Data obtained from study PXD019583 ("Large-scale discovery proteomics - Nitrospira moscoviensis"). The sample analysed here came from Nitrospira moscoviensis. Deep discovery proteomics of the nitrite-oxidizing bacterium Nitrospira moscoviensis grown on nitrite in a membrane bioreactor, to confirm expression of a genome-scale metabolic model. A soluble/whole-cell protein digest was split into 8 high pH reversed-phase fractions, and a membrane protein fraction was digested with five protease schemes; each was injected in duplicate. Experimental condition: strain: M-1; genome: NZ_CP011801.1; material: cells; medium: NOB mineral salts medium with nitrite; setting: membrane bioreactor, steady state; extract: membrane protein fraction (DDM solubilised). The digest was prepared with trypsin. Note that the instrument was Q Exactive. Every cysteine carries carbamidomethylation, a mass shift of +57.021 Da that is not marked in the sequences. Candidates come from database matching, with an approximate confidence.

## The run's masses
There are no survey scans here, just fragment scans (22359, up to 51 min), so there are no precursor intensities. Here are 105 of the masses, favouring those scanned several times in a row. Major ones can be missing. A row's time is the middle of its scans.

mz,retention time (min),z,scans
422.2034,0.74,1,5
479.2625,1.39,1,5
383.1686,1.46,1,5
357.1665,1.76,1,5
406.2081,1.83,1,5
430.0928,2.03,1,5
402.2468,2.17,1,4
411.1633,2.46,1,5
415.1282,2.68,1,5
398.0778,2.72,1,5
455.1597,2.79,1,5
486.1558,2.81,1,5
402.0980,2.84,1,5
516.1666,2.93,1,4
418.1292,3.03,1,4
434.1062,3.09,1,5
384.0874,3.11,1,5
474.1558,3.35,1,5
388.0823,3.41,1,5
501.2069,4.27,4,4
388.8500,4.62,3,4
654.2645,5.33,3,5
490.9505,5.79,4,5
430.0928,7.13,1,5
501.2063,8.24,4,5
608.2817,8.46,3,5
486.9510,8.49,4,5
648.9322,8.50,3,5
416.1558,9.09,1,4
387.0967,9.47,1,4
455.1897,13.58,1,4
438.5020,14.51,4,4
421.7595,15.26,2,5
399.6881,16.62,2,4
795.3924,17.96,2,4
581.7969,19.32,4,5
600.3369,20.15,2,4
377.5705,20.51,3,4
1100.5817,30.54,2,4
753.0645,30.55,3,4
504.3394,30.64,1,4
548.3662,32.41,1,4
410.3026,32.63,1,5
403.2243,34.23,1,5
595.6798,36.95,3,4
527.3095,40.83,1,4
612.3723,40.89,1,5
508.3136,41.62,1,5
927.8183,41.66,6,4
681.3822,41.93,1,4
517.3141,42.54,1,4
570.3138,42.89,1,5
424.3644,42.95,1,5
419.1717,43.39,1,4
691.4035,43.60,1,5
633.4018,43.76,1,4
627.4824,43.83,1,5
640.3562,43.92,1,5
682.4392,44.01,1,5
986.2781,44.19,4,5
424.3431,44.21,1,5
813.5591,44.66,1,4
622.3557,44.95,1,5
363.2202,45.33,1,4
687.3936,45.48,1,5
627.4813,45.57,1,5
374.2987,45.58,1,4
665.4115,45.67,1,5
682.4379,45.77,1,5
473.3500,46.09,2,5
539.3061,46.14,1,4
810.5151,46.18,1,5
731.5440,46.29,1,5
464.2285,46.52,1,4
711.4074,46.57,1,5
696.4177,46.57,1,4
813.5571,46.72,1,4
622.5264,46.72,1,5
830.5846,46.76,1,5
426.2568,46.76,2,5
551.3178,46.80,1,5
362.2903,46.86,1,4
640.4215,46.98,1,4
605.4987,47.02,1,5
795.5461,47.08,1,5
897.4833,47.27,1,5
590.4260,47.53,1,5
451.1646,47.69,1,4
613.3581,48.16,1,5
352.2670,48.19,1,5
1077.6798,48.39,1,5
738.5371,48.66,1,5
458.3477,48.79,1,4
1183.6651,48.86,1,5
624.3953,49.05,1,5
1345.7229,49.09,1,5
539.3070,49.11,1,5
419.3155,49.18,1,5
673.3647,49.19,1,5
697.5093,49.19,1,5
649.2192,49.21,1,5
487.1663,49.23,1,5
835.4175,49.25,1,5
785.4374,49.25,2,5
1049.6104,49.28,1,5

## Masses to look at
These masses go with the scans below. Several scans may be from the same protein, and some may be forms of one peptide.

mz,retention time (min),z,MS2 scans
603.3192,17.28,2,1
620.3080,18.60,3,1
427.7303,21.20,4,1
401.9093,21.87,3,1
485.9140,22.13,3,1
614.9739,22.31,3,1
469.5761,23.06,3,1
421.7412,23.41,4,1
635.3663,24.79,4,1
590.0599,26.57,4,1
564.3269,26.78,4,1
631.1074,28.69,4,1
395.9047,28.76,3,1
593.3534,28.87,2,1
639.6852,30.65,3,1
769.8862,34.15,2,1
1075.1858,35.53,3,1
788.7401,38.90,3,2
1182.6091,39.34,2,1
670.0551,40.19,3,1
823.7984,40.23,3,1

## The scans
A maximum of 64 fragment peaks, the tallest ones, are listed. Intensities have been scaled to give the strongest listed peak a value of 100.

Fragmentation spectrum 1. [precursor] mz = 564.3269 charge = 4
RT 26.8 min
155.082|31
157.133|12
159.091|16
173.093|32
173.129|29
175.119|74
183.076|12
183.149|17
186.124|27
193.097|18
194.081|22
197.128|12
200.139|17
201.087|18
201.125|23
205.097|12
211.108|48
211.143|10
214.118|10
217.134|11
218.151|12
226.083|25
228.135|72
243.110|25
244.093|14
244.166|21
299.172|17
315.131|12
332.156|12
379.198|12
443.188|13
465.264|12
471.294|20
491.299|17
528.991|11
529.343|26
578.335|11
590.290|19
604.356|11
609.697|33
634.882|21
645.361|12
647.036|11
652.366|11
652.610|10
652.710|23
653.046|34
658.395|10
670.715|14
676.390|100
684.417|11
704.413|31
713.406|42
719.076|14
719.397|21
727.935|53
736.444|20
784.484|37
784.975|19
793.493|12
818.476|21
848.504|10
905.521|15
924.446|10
Peak labels:
  175.119 y1 +R
  704.413 y6
  736.444 y13 2+
  491.299 y13 3+
  528.991 y14 3+ +L
  609.697 y16 3+ +NQ
  652.710 y17 3+ +E
  676.390 y18 3+ +A
  719.076 y19 3+ +Q
  228.135 b2 +VQ
  299.172 b3 +A
  186.124 y3-H2O 2+
  634.882 y11-NH3 2+
  684.417 y12-NH3 2+
  727.935 y13-NH3 2+
  848.504 y15-NH3 2+
  905.521 y16-NH3 2+
  211.108 b2-NH3
  200.139 a2
  173.093 internal AE-CO
  173.129 internal LS-CO
  183.076 internal AE-H2O
  201.087 internal AE
  201.125 internal LS
  226.083 internal EN-H2O
  243.110 internal NQ
  244.093 internal EN
  315.131 internal AEN
  443.188 internal QAEN
  653.046 y17 3+ M+1
Best candidate: VQAENQLSVLVGRRPFAITR
Confidence in the match: 90%
Also possible: none in contention
Protein: RND efflux system, outer membrane factor lipoprotein (ttgC, A0A0K2G6B8)

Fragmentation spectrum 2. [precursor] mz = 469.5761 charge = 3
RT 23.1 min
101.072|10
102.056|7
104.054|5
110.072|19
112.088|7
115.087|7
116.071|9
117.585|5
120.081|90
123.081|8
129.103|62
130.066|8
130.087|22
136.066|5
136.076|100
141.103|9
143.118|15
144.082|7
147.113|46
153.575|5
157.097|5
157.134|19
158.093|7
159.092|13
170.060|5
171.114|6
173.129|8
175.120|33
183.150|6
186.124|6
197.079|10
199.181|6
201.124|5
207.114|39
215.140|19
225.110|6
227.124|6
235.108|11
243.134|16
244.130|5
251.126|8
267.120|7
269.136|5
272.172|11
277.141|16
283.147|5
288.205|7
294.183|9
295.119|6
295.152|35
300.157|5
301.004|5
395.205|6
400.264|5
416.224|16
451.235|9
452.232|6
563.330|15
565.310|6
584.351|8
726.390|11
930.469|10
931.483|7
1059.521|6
Peak labels:
  175.120 y1 +R
  272.172 y2 +P
  400.264 y3 +K
  563.330 y4 +Y
  726.390 y5 +Y
  930.469 y7 +GF
  1059.521 y8 +E
  235.108 b2 +AY
  158.093 y1-NH3
  207.114 a2
  300.157 internal LEG
  102.056 imm. E
  112.088 imm. R-NH3
  120.081 imm. F
  136.076 imm. Y
Best candidate: AYLEGFYYKPR
Confidence in the match: 99%
Also possible: none in contention
Protein: DNA polymerase III subunit alpha (dnaE, A0A0K2GC83)

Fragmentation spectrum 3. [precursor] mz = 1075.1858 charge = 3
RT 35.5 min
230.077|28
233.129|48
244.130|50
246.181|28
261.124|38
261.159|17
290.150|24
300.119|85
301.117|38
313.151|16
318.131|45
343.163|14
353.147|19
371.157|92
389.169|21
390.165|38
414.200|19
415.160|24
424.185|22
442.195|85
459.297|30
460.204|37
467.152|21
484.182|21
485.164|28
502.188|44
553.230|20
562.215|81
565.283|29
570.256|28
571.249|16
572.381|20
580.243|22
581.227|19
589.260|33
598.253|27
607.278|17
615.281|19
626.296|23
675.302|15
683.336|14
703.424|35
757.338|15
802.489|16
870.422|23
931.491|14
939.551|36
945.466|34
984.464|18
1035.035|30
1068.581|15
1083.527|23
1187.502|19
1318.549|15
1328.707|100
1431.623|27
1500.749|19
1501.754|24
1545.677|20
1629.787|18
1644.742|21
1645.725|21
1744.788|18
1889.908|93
Peak labels:
  246.181 y2 +VK
  459.297 y4 +NV
  572.381 y5 +I
  703.424 y6 +M
  802.489 y7 +V
  939.551 y8 +H
  1068.581 y9 +E
  1328.707 y11 +PY
  1500.749 y13 +GD
  1629.787 y14 +E
  1889.908 y16 +PY
  945.466 y16 2+
  318.131 b3 +SET
  389.169 b4 +A
  460.204 b5 +A
  607.278 b6 +F
  300.119 b3-H2O
  371.157 b4-H2O
  442.195 b5-H2O
  589.260 b6-H2O
  1431.623 b26-NH3 2+
  230.077 internal ND
  233.129 internal PY-CO
  244.130 internal TAA
  261.124 internal PY
  261.159 internal FL
  290.150 internal AAF
  301.117 internal DNA
  390.165 internal PYE
  414.200 internal DNAL
  415.160 internal NDNA
  562.215 internal PYEGD
  626.296 internal PYEHV
  757.338 internal PYEHVM
  1501.754 y13 M+1
Best candidate: SETAAFLSNDNALPYEGDPYEHVMINVVK
Confidence in the match: 99%
Also possible: none in contention
Protein: Uncharacterized protein (NITMOv2_3176, A0A0K2GF38)

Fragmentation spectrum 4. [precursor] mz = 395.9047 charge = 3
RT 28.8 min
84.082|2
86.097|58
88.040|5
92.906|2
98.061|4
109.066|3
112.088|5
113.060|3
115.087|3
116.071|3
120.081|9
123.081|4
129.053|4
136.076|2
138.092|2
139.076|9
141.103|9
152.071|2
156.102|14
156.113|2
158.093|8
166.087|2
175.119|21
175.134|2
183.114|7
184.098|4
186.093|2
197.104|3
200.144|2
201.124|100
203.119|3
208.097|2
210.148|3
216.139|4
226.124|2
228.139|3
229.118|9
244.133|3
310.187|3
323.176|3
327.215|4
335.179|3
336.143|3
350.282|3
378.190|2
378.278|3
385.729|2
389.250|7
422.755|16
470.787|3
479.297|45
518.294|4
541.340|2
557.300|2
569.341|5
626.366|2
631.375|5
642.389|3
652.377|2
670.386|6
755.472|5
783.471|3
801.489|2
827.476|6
Peak labels:
  175.119 y1 +R
  389.250 y3 +TL
  518.294 y4 +E
  631.375 y5 +L
  422.755 y7 2+ +GR
  479.297 y8 2+ +L
  229.118 b2 +DI
  158.093 y1-NH3
  385.729 y6-NH3 2+
  827.476 y7-NH3
  470.787 y8-NH3 2+
  88.040 a1
  201.124 a2
  327.215 internal LGR
  86.097 imm. L/I
  112.088 imm. R-NH3
Best candidate: DILGRLETLR
Confidence in the match: 99%
Also possible: none in contention
Protein: Stress-induced protein (NITMOv2_2080, A0A0K2GD28)

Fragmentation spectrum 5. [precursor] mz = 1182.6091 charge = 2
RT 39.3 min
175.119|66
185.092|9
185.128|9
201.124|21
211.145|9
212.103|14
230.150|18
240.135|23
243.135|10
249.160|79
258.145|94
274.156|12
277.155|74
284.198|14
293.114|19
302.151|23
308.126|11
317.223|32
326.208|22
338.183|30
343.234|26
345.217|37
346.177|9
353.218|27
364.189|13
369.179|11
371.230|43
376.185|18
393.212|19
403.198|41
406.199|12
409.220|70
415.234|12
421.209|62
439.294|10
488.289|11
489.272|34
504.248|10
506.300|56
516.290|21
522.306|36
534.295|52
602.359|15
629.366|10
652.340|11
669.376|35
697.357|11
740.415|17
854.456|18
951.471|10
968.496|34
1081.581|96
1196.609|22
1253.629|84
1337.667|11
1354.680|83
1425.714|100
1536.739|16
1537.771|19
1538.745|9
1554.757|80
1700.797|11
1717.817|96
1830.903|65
Peak labels:
  175.119 y1 +R
  338.183 y2 +Y
  409.220 y3 +A
  522.306 y4 +I
  669.376 y5 +F
  740.415 y6 +A
  854.456 y7 +N
  968.496 y8 +N
  1081.581 y9 +L
  1196.609 y10 +D
  1253.629 y11 +G
  1354.680 y12 +T
  1425.714 y13 +A
  1554.757 y14 +E
  1717.817 y15 +Y
  1830.903 y16 +L
  277.155 b2 +YL
  364.189 b3 +S
  421.209 b4 +G
  534.295 b5 +I
  652.340 y5-NH3
  951.471 y8-NH3
  1536.739 y14-H2O
  1700.797 y15-NH3
  346.177 b3-H2O
  403.198 b4-H2O
  629.366 b6-H2O
  249.160 a2
  393.212 a4
  506.300 a5
  185.128 internal IA
  201.124 internal LS
  240.135 internal LSG-H2O
  258.145 internal LSG
  284.198 internal GIL
  293.114 internal YE
  371.230 internal LSGI
  406.199 internal LYE
Best candidate: YLSGILYEATGDLNNAFIAYR
Confidence in the match: 90%
Also possible: none in contention
Protein: Uncharacterized protein (NITMOv2_3176, A0A0K2GF38)

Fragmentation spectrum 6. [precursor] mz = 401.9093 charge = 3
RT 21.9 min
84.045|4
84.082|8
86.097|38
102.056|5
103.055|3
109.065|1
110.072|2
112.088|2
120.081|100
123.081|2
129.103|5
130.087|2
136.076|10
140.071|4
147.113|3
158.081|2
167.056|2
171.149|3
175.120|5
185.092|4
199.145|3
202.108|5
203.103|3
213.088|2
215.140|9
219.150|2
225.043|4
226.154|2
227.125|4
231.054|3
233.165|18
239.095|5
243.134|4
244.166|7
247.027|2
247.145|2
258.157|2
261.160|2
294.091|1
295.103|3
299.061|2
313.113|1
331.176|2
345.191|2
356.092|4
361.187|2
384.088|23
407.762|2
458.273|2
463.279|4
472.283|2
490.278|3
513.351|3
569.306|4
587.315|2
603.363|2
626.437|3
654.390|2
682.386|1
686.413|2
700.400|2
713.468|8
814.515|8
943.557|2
Peak labels:
  147.113 y1 +K
  244.166 y2 +P
  513.351 y4 +RL
  626.437 y5 +I
  713.468 y6 +S
  814.515 y7 +T
  407.762 y7 2+
  943.557 y8 +E
  472.283 y8 2+
  261.160 b2 +FL
  129.103 y1-H2O
  130.087 y1-NH3
  226.154 y2-H2O
  463.279 y8-H2O 2+
  233.165 a2
  215.140 internal LE-CO
  243.134 internal LE
  458.273 internal TSIR
  84.045 imm. E-H2O
  84.082 imm. K-NH3
  86.097 imm. L/I
  102.056 imm. E
  112.088 imm. R-NH3
  120.081 imm. F
Best candidate: FLETSIRLPK
Confidence in the match: 99%
Also possible: none in contention
Protein: Stress-induced protein (NITMOv2_2080, A0A0K2GD28)

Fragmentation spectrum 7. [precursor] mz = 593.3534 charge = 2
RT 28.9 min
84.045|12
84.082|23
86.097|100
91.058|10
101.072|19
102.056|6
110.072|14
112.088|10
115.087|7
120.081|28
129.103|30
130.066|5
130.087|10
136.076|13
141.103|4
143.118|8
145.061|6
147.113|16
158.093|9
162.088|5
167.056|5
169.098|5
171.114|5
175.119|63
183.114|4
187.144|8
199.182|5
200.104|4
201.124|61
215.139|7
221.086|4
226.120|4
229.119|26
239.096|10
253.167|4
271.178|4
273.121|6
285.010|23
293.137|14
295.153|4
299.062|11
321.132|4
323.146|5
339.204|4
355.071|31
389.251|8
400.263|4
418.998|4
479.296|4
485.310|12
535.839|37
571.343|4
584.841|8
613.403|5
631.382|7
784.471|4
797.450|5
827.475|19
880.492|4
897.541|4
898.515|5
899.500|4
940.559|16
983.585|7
Same neutral mass as scan 4, in a different charge state and at about the same time. Recurring here: that scan's b2, y1, y3, y5 and y8 2+.
Peak labels:
  175.119 y1 +R
  389.251 y3 +TL
  631.382 y5 +LE
  479.296 y8 2+ +LGR
  535.839 y9 2+ +I
  229.119 b2 +DI
  797.450 b7
  158.093 y1-NH3
  271.178 y2-NH3
  827.475 y7-NH3
  940.559 y8-NH3
  880.492 b8-H2O
  201.124 a2
  584.841 parent-NH3 2+
  143.118 internal LG-CO
  171.114 internal LG
  187.144 internal TL-CO
  215.139 internal TL
  84.045 imm. E-H2O
  86.097 imm. L/I
  102.056 imm. E
  112.088 imm. R-NH3
Best candidate: DILGRLETLR
Confidence in the match: 99%
Also possible: none in contention
Protein: Stress-induced protein (NITMOv2_2080, A0A0K2GD28)

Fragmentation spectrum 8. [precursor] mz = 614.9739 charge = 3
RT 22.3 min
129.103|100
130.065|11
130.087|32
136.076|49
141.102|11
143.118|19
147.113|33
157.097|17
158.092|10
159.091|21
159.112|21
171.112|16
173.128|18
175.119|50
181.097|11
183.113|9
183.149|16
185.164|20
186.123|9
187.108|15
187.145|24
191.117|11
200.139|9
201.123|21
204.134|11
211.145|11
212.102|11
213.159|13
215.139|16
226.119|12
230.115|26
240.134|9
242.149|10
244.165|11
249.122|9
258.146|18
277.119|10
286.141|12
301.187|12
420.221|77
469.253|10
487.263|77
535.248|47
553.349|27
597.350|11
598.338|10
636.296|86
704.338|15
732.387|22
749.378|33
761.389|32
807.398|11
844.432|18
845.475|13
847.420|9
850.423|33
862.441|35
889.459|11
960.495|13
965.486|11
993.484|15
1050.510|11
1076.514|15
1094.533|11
Peak labels:
  175.119 y1 +R
  420.221 y4 +STG
  535.248 y5 +D
  636.296 y6 +T
  749.378 y7 +L
  850.423 y8 +T
  807.398 y14 2+
  230.115 b2 +TQ
  761.389 b6
  862.441 b7 +T
  993.484 b8 +M
  1094.533 b9 +T
  158.092 y1-NH3
  212.102 b2-H2O
  844.432 b7-H2O
  1076.514 b9-H2O
  301.187 a3
  965.486 a8
Best candidate: TQVRFETMTLTDSTGR
Confidence in the match: 99%
Also possible: none in contention
Protein: Uncharacterized protein (NITMOv2_3176, A0A0K2GF38)

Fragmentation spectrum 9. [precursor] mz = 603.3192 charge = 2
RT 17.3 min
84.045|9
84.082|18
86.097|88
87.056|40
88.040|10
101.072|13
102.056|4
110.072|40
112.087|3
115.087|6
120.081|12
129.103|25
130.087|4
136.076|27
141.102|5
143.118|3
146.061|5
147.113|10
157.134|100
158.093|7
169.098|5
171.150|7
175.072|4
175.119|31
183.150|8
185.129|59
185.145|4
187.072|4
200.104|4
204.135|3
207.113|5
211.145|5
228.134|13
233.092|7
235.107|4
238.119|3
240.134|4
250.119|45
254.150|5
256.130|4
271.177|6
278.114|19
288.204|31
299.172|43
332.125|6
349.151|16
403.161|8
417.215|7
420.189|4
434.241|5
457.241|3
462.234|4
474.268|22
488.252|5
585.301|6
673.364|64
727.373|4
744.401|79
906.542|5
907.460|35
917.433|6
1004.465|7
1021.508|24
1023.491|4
Peak labels:
  175.119 y1 +R
  288.204 y2 +L
  474.268 y4 +GE
  673.364 y6 +AQ
  744.401 y7 +A
  907.460 y8 +Y
  1021.508 y9 +N
  185.129 b2 +AL
  299.172 b3 +N
  462.234 b4 +Y
  158.093 y1-NH3
  457.241 y4-NH3
  585.301 y5-NH3
  727.373 y7-NH3
  157.134 a2
  271.177 a3
  434.241 a4
  187.072 internal GE
  200.104 internal AQ
  207.113 internal YA-CO
  228.134 internal LN
  235.107 internal YA
  250.119 internal NY-CO
  278.114 internal NY
  349.151 internal NYA
  420.189 internal NYAA
  84.045 imm. E-H2O
  86.097 imm. L/I
  87.056 imm. N
  101.072 imm. Q
  102.056 imm. E
  112.087 imm. R-NH3
  136.076 imm. Y
Best candidate: ALNYAAQGELR
Confidence in the match: 99%
Also possible: none in contention
Protein: Uncharacterized protein (NITMOv2_3176, A0A0K2GF38)

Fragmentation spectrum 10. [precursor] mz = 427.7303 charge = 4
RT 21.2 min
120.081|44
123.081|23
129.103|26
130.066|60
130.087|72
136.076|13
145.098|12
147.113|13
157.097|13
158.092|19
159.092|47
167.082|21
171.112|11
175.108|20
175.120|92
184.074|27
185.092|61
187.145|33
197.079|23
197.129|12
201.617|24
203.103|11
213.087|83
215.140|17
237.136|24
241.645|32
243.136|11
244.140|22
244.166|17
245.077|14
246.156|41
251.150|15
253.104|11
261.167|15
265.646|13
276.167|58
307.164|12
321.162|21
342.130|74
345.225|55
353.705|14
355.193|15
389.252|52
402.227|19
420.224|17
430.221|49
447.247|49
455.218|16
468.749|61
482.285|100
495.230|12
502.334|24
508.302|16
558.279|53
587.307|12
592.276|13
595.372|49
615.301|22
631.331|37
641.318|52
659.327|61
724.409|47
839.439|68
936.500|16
Peak labels:
  175.120 y1 +R
  246.156 y2 +A
  345.225 y3 +V
  482.285 y4 +H
  241.645 y4 2+
  595.372 y5 +I
  724.409 y6 +E
  839.439 y7 +D
  420.224 y7 2+
  936.500 y8 +P
  468.749 y8 2+
  244.140 b2 +RS
  430.221 b3 +W
  558.279 b4 +Q
  659.327 b5 +T
  158.092 y1-NH3
  353.705 y6-H2O 2+
  631.331 y11-NH3 2+
  641.318 b5-H2O
  321.162 b5-H2O 2+
  402.227 a3
  171.112 internal VA
  185.092 internal PD-CO
  187.145 internal TL-CO
  197.129 internal TL-H2O
  213.087 internal PD
  215.140 internal TL
  237.136 internal HV
  243.136 internal EI
  245.077 internal DE
  251.150 internal IH
  342.130 internal PDE
  455.218 internal LPDE
  592.276 internal PDEIH
  159.092 imm. W
Best candidate: RSWQTLPDEIHVAR
Confidence in the match: 99%
Also possible: none in contention
Protein: Uncharacterized protein (NITMOv2_3176, A0A0K2GF38)

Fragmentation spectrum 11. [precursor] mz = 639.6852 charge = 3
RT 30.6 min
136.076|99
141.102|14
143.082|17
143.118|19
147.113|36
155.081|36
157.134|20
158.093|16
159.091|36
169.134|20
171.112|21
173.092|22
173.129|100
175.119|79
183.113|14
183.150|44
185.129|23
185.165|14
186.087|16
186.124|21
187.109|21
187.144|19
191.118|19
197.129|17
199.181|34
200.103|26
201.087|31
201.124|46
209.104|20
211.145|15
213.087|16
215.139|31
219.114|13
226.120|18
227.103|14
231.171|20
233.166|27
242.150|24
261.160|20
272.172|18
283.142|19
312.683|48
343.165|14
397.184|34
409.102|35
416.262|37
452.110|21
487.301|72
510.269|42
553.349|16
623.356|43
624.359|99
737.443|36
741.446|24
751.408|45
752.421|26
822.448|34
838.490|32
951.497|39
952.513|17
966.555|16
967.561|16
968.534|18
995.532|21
Peak labels:
  175.119 y1 +R
  416.262 y4 +AVA
  487.301 y5 +A
  624.359 y6 +H
  312.683 y6 2+
  737.443 y7 +L
  838.490 y8 +T
  966.555 y9 +Q
  397.184 b3 +[Formyl]-RPD
  510.269 b4 +L
  623.356 b5 +L
  751.408 b6 +Q
  822.448 b7 +A
  951.497 b8 +E
  158.093 y1-NH3
  752.421 y14-NH3 2+
  242.150 internal AAV
  967.561 y9 M+1
Best candidate: [Formyl]-RPDLLQAEQTLHAAVAR
Confidence in the match: 80%
Also possible: none in contention
Protein: RND efflux system, outer membrane factor lipoprotein (ttgC, A0A0K2G6B8), if the peptide is right

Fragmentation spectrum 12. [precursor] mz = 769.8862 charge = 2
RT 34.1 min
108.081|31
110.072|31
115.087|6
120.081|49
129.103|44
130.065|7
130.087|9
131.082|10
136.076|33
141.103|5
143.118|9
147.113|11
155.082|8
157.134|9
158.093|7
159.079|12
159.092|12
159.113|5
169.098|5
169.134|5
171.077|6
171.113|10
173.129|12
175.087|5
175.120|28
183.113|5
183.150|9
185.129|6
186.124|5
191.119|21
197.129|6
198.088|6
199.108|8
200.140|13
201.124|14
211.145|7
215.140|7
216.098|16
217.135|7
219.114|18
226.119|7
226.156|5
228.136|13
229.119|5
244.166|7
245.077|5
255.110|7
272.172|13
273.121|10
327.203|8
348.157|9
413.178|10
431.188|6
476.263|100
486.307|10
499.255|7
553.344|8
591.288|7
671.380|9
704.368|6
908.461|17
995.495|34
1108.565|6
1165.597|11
Peak labels:
  175.120 y1 +R
  476.263 y4 +PFG
  591.288 y5 +D
  704.368 y6 +I
  908.461 y8 +GF
  995.495 y9 +S
  1108.565 y10 +I
  1165.597 y11 +G
  159.079 b2 +SA
  273.121 b3 +N
  431.188 b5 +TG
  158.093 y1-NH3
  255.110 b3-H2O
  413.178 b5-H2O
  131.082 a2
  120.081 imm. F
Best candidate: SANTGISGFIDPFGR
Confidence in the match: 99%
Also possible: none in contention
Protein: Apolipoprotein N-acyltransferase (lnt, A0A0K2GCV3)

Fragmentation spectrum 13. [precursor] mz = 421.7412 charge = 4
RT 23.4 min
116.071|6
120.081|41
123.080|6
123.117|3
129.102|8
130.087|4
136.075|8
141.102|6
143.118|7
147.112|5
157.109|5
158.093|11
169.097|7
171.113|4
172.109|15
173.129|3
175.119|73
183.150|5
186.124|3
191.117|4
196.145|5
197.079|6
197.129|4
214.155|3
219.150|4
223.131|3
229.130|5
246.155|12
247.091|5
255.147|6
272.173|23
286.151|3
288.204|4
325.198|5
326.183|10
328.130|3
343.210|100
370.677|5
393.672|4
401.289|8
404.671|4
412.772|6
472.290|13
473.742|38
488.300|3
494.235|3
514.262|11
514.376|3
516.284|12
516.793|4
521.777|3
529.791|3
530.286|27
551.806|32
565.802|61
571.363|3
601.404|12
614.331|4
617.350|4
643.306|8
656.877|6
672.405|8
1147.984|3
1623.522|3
Peak labels: no assignments
Best candidate: unknown

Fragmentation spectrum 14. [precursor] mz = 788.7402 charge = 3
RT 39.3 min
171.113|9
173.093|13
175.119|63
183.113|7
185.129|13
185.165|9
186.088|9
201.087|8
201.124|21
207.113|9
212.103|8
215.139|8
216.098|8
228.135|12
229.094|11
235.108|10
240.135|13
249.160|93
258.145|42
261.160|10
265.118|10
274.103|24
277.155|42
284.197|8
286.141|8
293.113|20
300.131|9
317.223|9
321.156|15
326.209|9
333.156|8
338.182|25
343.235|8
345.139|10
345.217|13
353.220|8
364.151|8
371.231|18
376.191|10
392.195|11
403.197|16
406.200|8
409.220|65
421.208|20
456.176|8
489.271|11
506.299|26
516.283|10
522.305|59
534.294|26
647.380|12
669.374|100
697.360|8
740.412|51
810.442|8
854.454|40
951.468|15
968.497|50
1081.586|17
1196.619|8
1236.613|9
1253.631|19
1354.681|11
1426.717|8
The same neutral mass as scan 5, in a different charge state and at about the same time. The peaks in common include that scan's y5, y6, y7, y8, y9, y10, y11 and y12.
Peak labels:
  175.119 y1 +R
  338.182 y2 +Y
  409.220 y3 +A
  522.305 y4 +I
  669.374 y5 +F
  740.412 y6 +A
  854.454 y7 +N
  968.497 y8 +N
  1081.586 y9 +L
  1196.619 y10 +D
  1253.631 y11 +G
  1354.681 y12 +T
  277.155 b2 +YL
  421.208 b4 +SG
  534.294 b5 +I
  647.380 b6 +L
  810.442 b7 +Y
  321.156 y2-NH3
  392.195 y3-NH3
  951.468 y8-NH3
  1236.613 y11-NH3
  403.197 b4-H2O
  516.283 b5-H2O
  249.160 a2
  506.299 a5
  171.113 internal GI
  173.093 internal AT
  183.113 internal LS-H2O
  185.129 internal IA
  186.088 internal NA
  201.087 internal EA
  201.124 internal LS
  207.113 internal AY-CO
  228.135 internal LN
  229.094 internal NN
  235.108 internal AY
  240.135 internal LSG-H2O
  258.145 internal LSG
  261.160 internal FI
  265.118 internal YE-CO
  274.103 internal TGD
  284.197 internal GIL
  286.141 internal GDL
  293.113 internal YE
  300.131 internal NNA
  333.156 internal NAF
  345.139 internal ATGD
  364.151 internal YEA
  371.231 internal LSGI
  406.200 internal LYE
Best candidate: YLSGILYEATGDLNNAFIAYR
Confidence in the match: 99%
Also possible: none in contention
Protein: Uncharacterized protein (NITMOv2_3176, A0A0K2GF38)

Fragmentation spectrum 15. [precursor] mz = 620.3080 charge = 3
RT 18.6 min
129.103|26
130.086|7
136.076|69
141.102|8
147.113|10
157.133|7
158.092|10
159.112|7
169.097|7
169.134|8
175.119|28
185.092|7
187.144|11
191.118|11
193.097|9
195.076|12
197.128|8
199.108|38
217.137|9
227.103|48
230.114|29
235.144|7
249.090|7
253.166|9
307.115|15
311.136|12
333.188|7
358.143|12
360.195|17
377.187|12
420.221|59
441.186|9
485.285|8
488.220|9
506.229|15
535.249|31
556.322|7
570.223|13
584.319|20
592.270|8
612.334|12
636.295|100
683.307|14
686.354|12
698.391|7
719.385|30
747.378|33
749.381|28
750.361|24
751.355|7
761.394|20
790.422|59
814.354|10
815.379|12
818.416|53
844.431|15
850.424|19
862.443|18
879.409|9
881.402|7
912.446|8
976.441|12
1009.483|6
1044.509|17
Compared with scan 8, this peptide measures about 16.00 Da heavier. Recurring here: scan 8's b6, b7, y1, y4, y5, y6, y7 and y8. Moved by the same mass: scan 8's b8 to 1009.483.
Peak labels:
  175.119 y1 +R
  333.188 y3 +TG
  420.221 y4 +S
  535.249 y5 +D
  636.295 y6 +T
  749.381 y7 +L
  850.424 y8 +T
  230.114 b2 +TQ
  485.285 b4 +VR
  761.394 b6 +FE
  862.443 b7 +T
  1009.483 b8 +M[Oxidation]
  158.092 y1-NH3
  844.431 b7-H2O
Best candidate: TQVRFETM[Oxidation]TLTDSTGR
Confidence in the match: 99%
Also possible: none in contention
Protein: Uncharacterized protein (NITMOv2_3176, A0A0K2GF38)
Another precursor seems to contribute: LREQGYAPEMIEM[Oxidation]M[Oxidation]K [z=3] - y1 147.113, y3 441.186, y4 570.223, b5 584.319, y5 683.307, b6 747.378, y6 814.354, b7 818.416, b9 1044.509

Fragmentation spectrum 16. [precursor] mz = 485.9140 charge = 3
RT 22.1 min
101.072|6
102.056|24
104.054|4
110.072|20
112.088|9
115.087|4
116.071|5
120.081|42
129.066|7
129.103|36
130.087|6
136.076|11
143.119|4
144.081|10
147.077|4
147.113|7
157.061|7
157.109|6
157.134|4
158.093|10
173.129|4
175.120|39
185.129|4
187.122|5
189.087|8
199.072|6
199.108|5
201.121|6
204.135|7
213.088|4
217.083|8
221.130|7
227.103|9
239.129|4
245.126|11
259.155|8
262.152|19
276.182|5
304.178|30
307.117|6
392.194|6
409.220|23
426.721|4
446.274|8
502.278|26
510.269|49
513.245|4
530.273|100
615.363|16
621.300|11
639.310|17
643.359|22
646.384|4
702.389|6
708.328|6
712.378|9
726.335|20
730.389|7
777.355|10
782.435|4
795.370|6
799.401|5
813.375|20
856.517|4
Peak labels:
  175.120 y1 +R
  262.152 y2 +S
  409.220 y3 +F
  510.269 y4 +T
  639.310 y5 +E
  813.375 y7 +SS
  304.178 b2 +RF
  201.121 b3 2+ +P
  530.273 b4 +E
  643.359 b5 +L
  730.389 b6 +S
  157.109 y1-H2O
  158.093 y1-NH3
  245.126 y2-NH3
  392.194 y3-NH3
  621.300 y5-H2O
  708.328 y6-H2O
  795.370 y7-H2O
  144.081 b2-NH3 2+
  513.245 b4-NH3
  712.378 b6-H2O
  276.182 a2
  502.278 a4
  615.363 a5
  189.087 internal SE-CO
  199.072 internal SE-H2O
  199.108 internal PE-CO
  217.083 internal SE
  227.103 internal PE
  102.056 imm. E
  112.088 imm. R-NH3
  120.081 imm. F
Best candidate: RFPELSSETFSR
Confidence in the match: 99%
Also possible: none in contention
Protein: Uncharacterized protein (NITMOv2_3176, A0A0K2GF38)

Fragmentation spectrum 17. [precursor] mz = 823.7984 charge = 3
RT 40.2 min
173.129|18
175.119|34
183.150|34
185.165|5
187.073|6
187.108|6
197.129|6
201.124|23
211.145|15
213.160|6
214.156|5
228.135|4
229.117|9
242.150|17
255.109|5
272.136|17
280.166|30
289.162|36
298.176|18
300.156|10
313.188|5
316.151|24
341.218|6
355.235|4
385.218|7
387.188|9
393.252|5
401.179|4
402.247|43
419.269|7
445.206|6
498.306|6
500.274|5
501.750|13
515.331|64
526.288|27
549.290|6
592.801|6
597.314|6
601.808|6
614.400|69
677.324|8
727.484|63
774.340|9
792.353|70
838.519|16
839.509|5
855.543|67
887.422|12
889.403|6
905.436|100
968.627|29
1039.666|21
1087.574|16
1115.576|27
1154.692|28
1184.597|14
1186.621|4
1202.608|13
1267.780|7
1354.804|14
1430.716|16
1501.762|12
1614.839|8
Peak labels:
  175.119 y1 +R
  289.162 y2 +N
  402.247 y3 +L
  515.331 y4 +L
  614.400 y5 +V
  727.484 y6 +L
  855.543 y7 +Q
  968.627 y8 +L
  1039.666 y9 +A
  1154.692 y10 +D
  1267.780 y11 +L
  1354.804 y12 +S
  401.179 b3 +EDR
  677.324 b5 +YL
  792.353 b6 +D
  905.436 b7 +L
  501.750 b8 2+ +P
  1115.576 b9 +I
  1202.608 b10 +S
  601.808 b10 2+
  1430.716 b12 +LD
  1501.762 b13 +A
  1614.839 b14 +L
  272.136 y2-NH3
  385.218 y3-NH3
  498.306 y4-NH3
  838.519 y7-NH3
  774.340 b6-H2O
  887.422 b7-H2O
  549.290 b9-H2O 2+
  1184.597 b10-H2O
  592.801 b10-H2O 2+
  1087.574 a9
  173.129 internal IS-CO
  183.150 internal LP-CO
  185.165 internal LV-CO
  187.073 internal DA
  201.124 internal IS
  211.145 internal LP
  213.160 internal LV
  214.156 internal LQ-CO
  228.135 internal LN
  229.117 internal LD
  242.150 internal LQ
  280.166 internal PIS-H2O
  298.176 internal PIS
  300.156 internal LDA
  313.188 internal ALQ
  316.151 internal SLD
  341.218 internal QLV
  355.235 internal LQL
  387.188 internal SLDA
  526.288 internal PISLD
Best candidate: EDRYLDLPISLDALQLVLLNR
Confidence in the match: 99%
Also possible: none in contention
Protein: Uncharacterized protein (NITMOv2_3176, A0A0K2GF38)

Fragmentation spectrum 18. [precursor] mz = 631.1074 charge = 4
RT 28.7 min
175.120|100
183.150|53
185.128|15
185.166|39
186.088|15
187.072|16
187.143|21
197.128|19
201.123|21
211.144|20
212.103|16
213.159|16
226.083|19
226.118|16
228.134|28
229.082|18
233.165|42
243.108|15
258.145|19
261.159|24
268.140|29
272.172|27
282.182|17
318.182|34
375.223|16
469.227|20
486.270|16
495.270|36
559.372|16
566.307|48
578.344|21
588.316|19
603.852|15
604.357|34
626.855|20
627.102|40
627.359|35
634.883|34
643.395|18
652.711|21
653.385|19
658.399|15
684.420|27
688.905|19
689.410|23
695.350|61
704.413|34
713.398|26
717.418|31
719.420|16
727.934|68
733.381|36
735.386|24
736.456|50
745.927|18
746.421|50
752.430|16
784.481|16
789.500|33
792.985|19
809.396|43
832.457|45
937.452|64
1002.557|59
Compared with scan 1, the neutral mass is about 267.12 Da heavier. Shared peaks include scan 1's y1, y6, y13 2+ and y17 3+. Shifted by that mass: scan 1's b3 to 566.307 (b5 here).
Peak labels:
  175.120 y1 +R
  704.413 y6
  643.395 y11 2+
  736.456 y13 2+ +SV
  792.985 y14 2+ +L
  652.711 y17 3+ +ENQ
  268.140 b2 +[Gln->pyro-Glu]-QR
  495.270 b4 +VQ
  566.307 b5 +A
  695.350 b6 +E
  809.396 b7 +N
  937.452 b8 +Q
  469.227 b8 2+
  578.344 y10-NH3 2+
  634.883 y11-NH3 2+
  684.420 y12-NH3 2+
  727.934 y13-NH3 2+
  784.481 y14-NH3 2+
  626.855 parent-NH3 4+
  627.102 parent-NH3 4+ M+1
Best candidate: [Gln->pyro-Glu]-QRVQAENQLSVLVGRRPFAITR
Confidence in the match: 90%
Also possible: none in contention
Protein: RND efflux system, outer membrane factor lipoprotein (ttgC, A0A0K2G6B8)

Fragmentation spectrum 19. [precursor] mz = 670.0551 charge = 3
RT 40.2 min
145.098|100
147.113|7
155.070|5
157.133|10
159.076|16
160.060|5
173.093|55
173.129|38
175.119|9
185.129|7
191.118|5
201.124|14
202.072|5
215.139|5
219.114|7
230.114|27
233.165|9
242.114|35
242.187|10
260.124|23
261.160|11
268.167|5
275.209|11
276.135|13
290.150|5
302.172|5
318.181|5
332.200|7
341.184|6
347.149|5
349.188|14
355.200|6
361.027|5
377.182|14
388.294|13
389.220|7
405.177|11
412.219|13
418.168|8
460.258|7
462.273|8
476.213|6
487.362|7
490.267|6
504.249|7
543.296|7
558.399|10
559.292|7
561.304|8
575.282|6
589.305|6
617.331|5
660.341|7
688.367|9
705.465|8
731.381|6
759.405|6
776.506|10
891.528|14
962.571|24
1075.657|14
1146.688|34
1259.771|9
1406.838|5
Peak labels:
  147.113 y1 +K
  275.209 y2 +K
  388.294 y3 +L
  487.362 y4 +V
  558.399 y5 +A
  705.465 y6 +F
  776.506 y7 +A
  891.528 y8 +D
  962.571 y9 +A
  1075.657 y10 +L
  1146.688 y11 +A
  1259.771 y12 +I
  1406.838 y13 +F
  173.093 b2 +TA
  260.124 b3 +S
  242.114 b3-H2O
  355.200 b4-H2O
  731.381 b8-H2O
  145.098 a2
  157.133 internal IA-CO
  159.076 internal AS
  173.129 internal SI-CO
  185.129 internal IA
  191.118 internal AF-CO
  201.124 internal SI
  215.139 internal IT
  219.114 internal AF
  230.114 internal TGA
  233.165 internal FI-CO
  242.187 internal LK
  261.160 internal FI
  276.135 internal GAF
  290.150 internal AFA
  302.172 internal SIT
  318.181 internal FAV
  332.200 internal AFI
  377.182 internal TGAF
  389.220 internal GAFI
  405.177 internal ADAF
Best candidate: TASITGAFIALADAFAVLKK
Confidence in the match: 99%
Also possible: none in contention
Protein: Ribonuclease PH (rph, A0A0K2GCU8)

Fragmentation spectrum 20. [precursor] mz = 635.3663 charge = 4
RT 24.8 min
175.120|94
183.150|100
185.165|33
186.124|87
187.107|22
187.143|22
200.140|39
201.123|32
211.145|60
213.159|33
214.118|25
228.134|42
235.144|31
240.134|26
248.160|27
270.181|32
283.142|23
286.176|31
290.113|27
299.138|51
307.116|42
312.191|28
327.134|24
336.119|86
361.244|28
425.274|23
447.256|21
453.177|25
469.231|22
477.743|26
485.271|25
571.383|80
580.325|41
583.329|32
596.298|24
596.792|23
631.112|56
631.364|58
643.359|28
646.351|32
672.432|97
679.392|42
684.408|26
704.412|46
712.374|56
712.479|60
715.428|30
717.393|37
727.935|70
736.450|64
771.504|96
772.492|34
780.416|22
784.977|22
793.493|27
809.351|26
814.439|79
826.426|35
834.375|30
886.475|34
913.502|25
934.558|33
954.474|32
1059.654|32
Against scan 18, the neutral mass is about 17.04 Da heavier. The peaks in common include scan 18's y1, y6 and y13 2+. Moved by the same mass, divided by the ion's charge: that scan's b5 to 583.329, b6 to 712.374, b7 to 826.426, b8 to 954.474, b8 2+ to 477.743.
Peak labels:
  175.120 y1 +R
  704.412 y6
  736.450 y13 2+
  583.329 b5
  712.374 b6 +E
  826.426 b7 +N
  954.474 b8 +Q
  477.743 b8 2+
  186.124 y3-H2O 2+
  727.935 y13-NH3 2+
  469.231 b8-NH3 2+
  631.112 parent-NH3 4+
  270.181 internal LVG
  286.176 internal AIT
  631.364 parent-NH3 4+ M+1
Best candidate: QRVQAENQLSVLVGRRPFAITR
Confidence in the match: 90%
Also possible: none in contention
Protein: RND efflux system, outer membrane factor lipoprotein (ttgC, A0A0K2G6B8)

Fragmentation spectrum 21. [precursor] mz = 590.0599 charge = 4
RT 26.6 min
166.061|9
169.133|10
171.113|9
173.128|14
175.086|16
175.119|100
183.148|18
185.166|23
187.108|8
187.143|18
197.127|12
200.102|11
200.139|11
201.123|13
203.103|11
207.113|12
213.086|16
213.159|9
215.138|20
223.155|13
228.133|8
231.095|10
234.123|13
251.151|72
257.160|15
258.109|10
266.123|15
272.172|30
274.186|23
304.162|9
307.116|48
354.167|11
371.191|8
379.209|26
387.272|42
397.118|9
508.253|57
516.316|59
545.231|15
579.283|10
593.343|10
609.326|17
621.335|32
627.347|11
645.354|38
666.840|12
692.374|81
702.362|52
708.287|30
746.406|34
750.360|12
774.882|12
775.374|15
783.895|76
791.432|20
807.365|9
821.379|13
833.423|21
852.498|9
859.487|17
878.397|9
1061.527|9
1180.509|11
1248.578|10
Peak labels:
  175.119 y1 +R
  274.186 y2 +V
  387.272 y3 +L
  516.316 y4 +E
  645.354 y5 +E
  746.406 y6 +T
  859.487 y7 +I
  609.326 y10 2+ +RSD
  666.840 y11 2+ +D
  702.362 y12 2+ +A
  783.895 y13 2+ +Y
  833.423 y14 2+ +V
  251.151 b2 +LH
  379.209 b3 +Q
  508.253 b4 +E
  621.335 b5 +L
  692.374 b6 +A
  791.432 b7 +V
  257.160 y2-NH3
  627.347 y5-H2O
  774.882 y13-H2O 2+
  775.374 y13-NH3 2+
  223.155 a2
  593.343 a5
  171.113 internal AV
  185.166 internal LV-CO
  187.143 internal IT-CO
  197.127 internal IT-H2O
  203.103 internal TE-CO
  213.086 internal TE-H2O
  213.159 internal LV
  215.138 internal IT
  231.095 internal TE
  258.109 internal QE
  266.123 internal HQ
  371.191 internal QEL
Best candidate: LHQELAVYADRSDITEELVR
Confidence in the match: 99%
Also possible: none in contention
Protein: Stress-induced protein (NITMOv2_2080, A0A0K2GD28)

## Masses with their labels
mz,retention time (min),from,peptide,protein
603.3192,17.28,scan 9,ALNYAAQGELR,Uncharacterized protein (A0A0K2GF38)
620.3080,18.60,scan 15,TQVRFETM[Oxidation]TLTDSTGR,Uncharacterized protein (A0A0K2GF38)
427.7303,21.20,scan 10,RSWQTLPDEIHVAR,Uncharacterized protein (A0A0K2GF38)
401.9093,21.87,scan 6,FLETSIRLPK,Stress-induced protein (A0A0K2GD28)
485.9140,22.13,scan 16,RFPELSSETFSR,Uncharacterized protein (A0A0K2GF38)
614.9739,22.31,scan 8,TQVRFETMTLTDSTGR,Uncharacterized protein (A0A0K2GF38)
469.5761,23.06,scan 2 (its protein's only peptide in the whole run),AYLEGFYYKPR,dnaE (rests on one peptide)
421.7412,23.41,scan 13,unknown,-
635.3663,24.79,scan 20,QRVQAENQLSVLVGRRPFAITR,ttgC
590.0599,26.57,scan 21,LHQELAVYADRSDITEELVR,Stress-induced protein (A0A0K2GD28)
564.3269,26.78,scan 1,VQAENQLSVLVGRRPFAITR,ttgC
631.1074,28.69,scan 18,[Gln->pyro-Glu]-QRVQAENQLSVLVGRRPFAITR,ttgC
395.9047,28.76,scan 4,DILGRLETLR,Stress-induced protein (A0A0K2GD28)
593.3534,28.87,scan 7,DILGRLETLR,Stress-induced protein (A0A0K2GD28)
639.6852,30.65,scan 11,[Formyl]-RPDLLQAEQTLHAAVAR (uncertain),"ttgC, if the peptide is right"
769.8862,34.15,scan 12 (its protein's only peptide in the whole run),SANTGISGFIDPFGR,lnt (rests on one peptide)
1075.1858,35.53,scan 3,SETAAFLSNDNALPYEGDPYEHVMINVVK,Uncharacterized protein (A0A0K2GF38)
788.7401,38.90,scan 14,YLSGILYEATGDLNNAFIAYR,Uncharacterized protein (A0A0K2GF38)
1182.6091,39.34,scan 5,YLSGILYEATGDLNNAFIAYR,Uncharacterized protein (A0A0K2GF38)
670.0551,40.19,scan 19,TASITGAFIALADAFAVLKK,rph
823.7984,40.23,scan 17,EDRYLDLPISLDALQLVLLNR,Uncharacterized protein (A0A0K2GF38)

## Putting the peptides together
- Scans 1, 18 and 20: 2 peptides of RND efflux system, outer membrane factor lipoprotein (ttgC, A0A0K2G6B8). These scans cover residues 241-262 of its 478 residues. Scan 11 may belong here too.
- Scans 3, 5, 8, 9, 10, 14, 15, 16 and 17: 7 peptides of Uncharacterized protein (NITMOv2_3176, A0A0K2GF38). These scans cover residues 103-142, 176-196, 240-251, 271-291, 327-342 and 424-437 of its 481 residues.
- Scans 4, 6, 7 and 21: 3 peptides of Stress-induced protein (NITMOv2_2080, A0A0K2GD28). These scans cover residues 29-38, 155-164 and 203-222 of its 289 residues.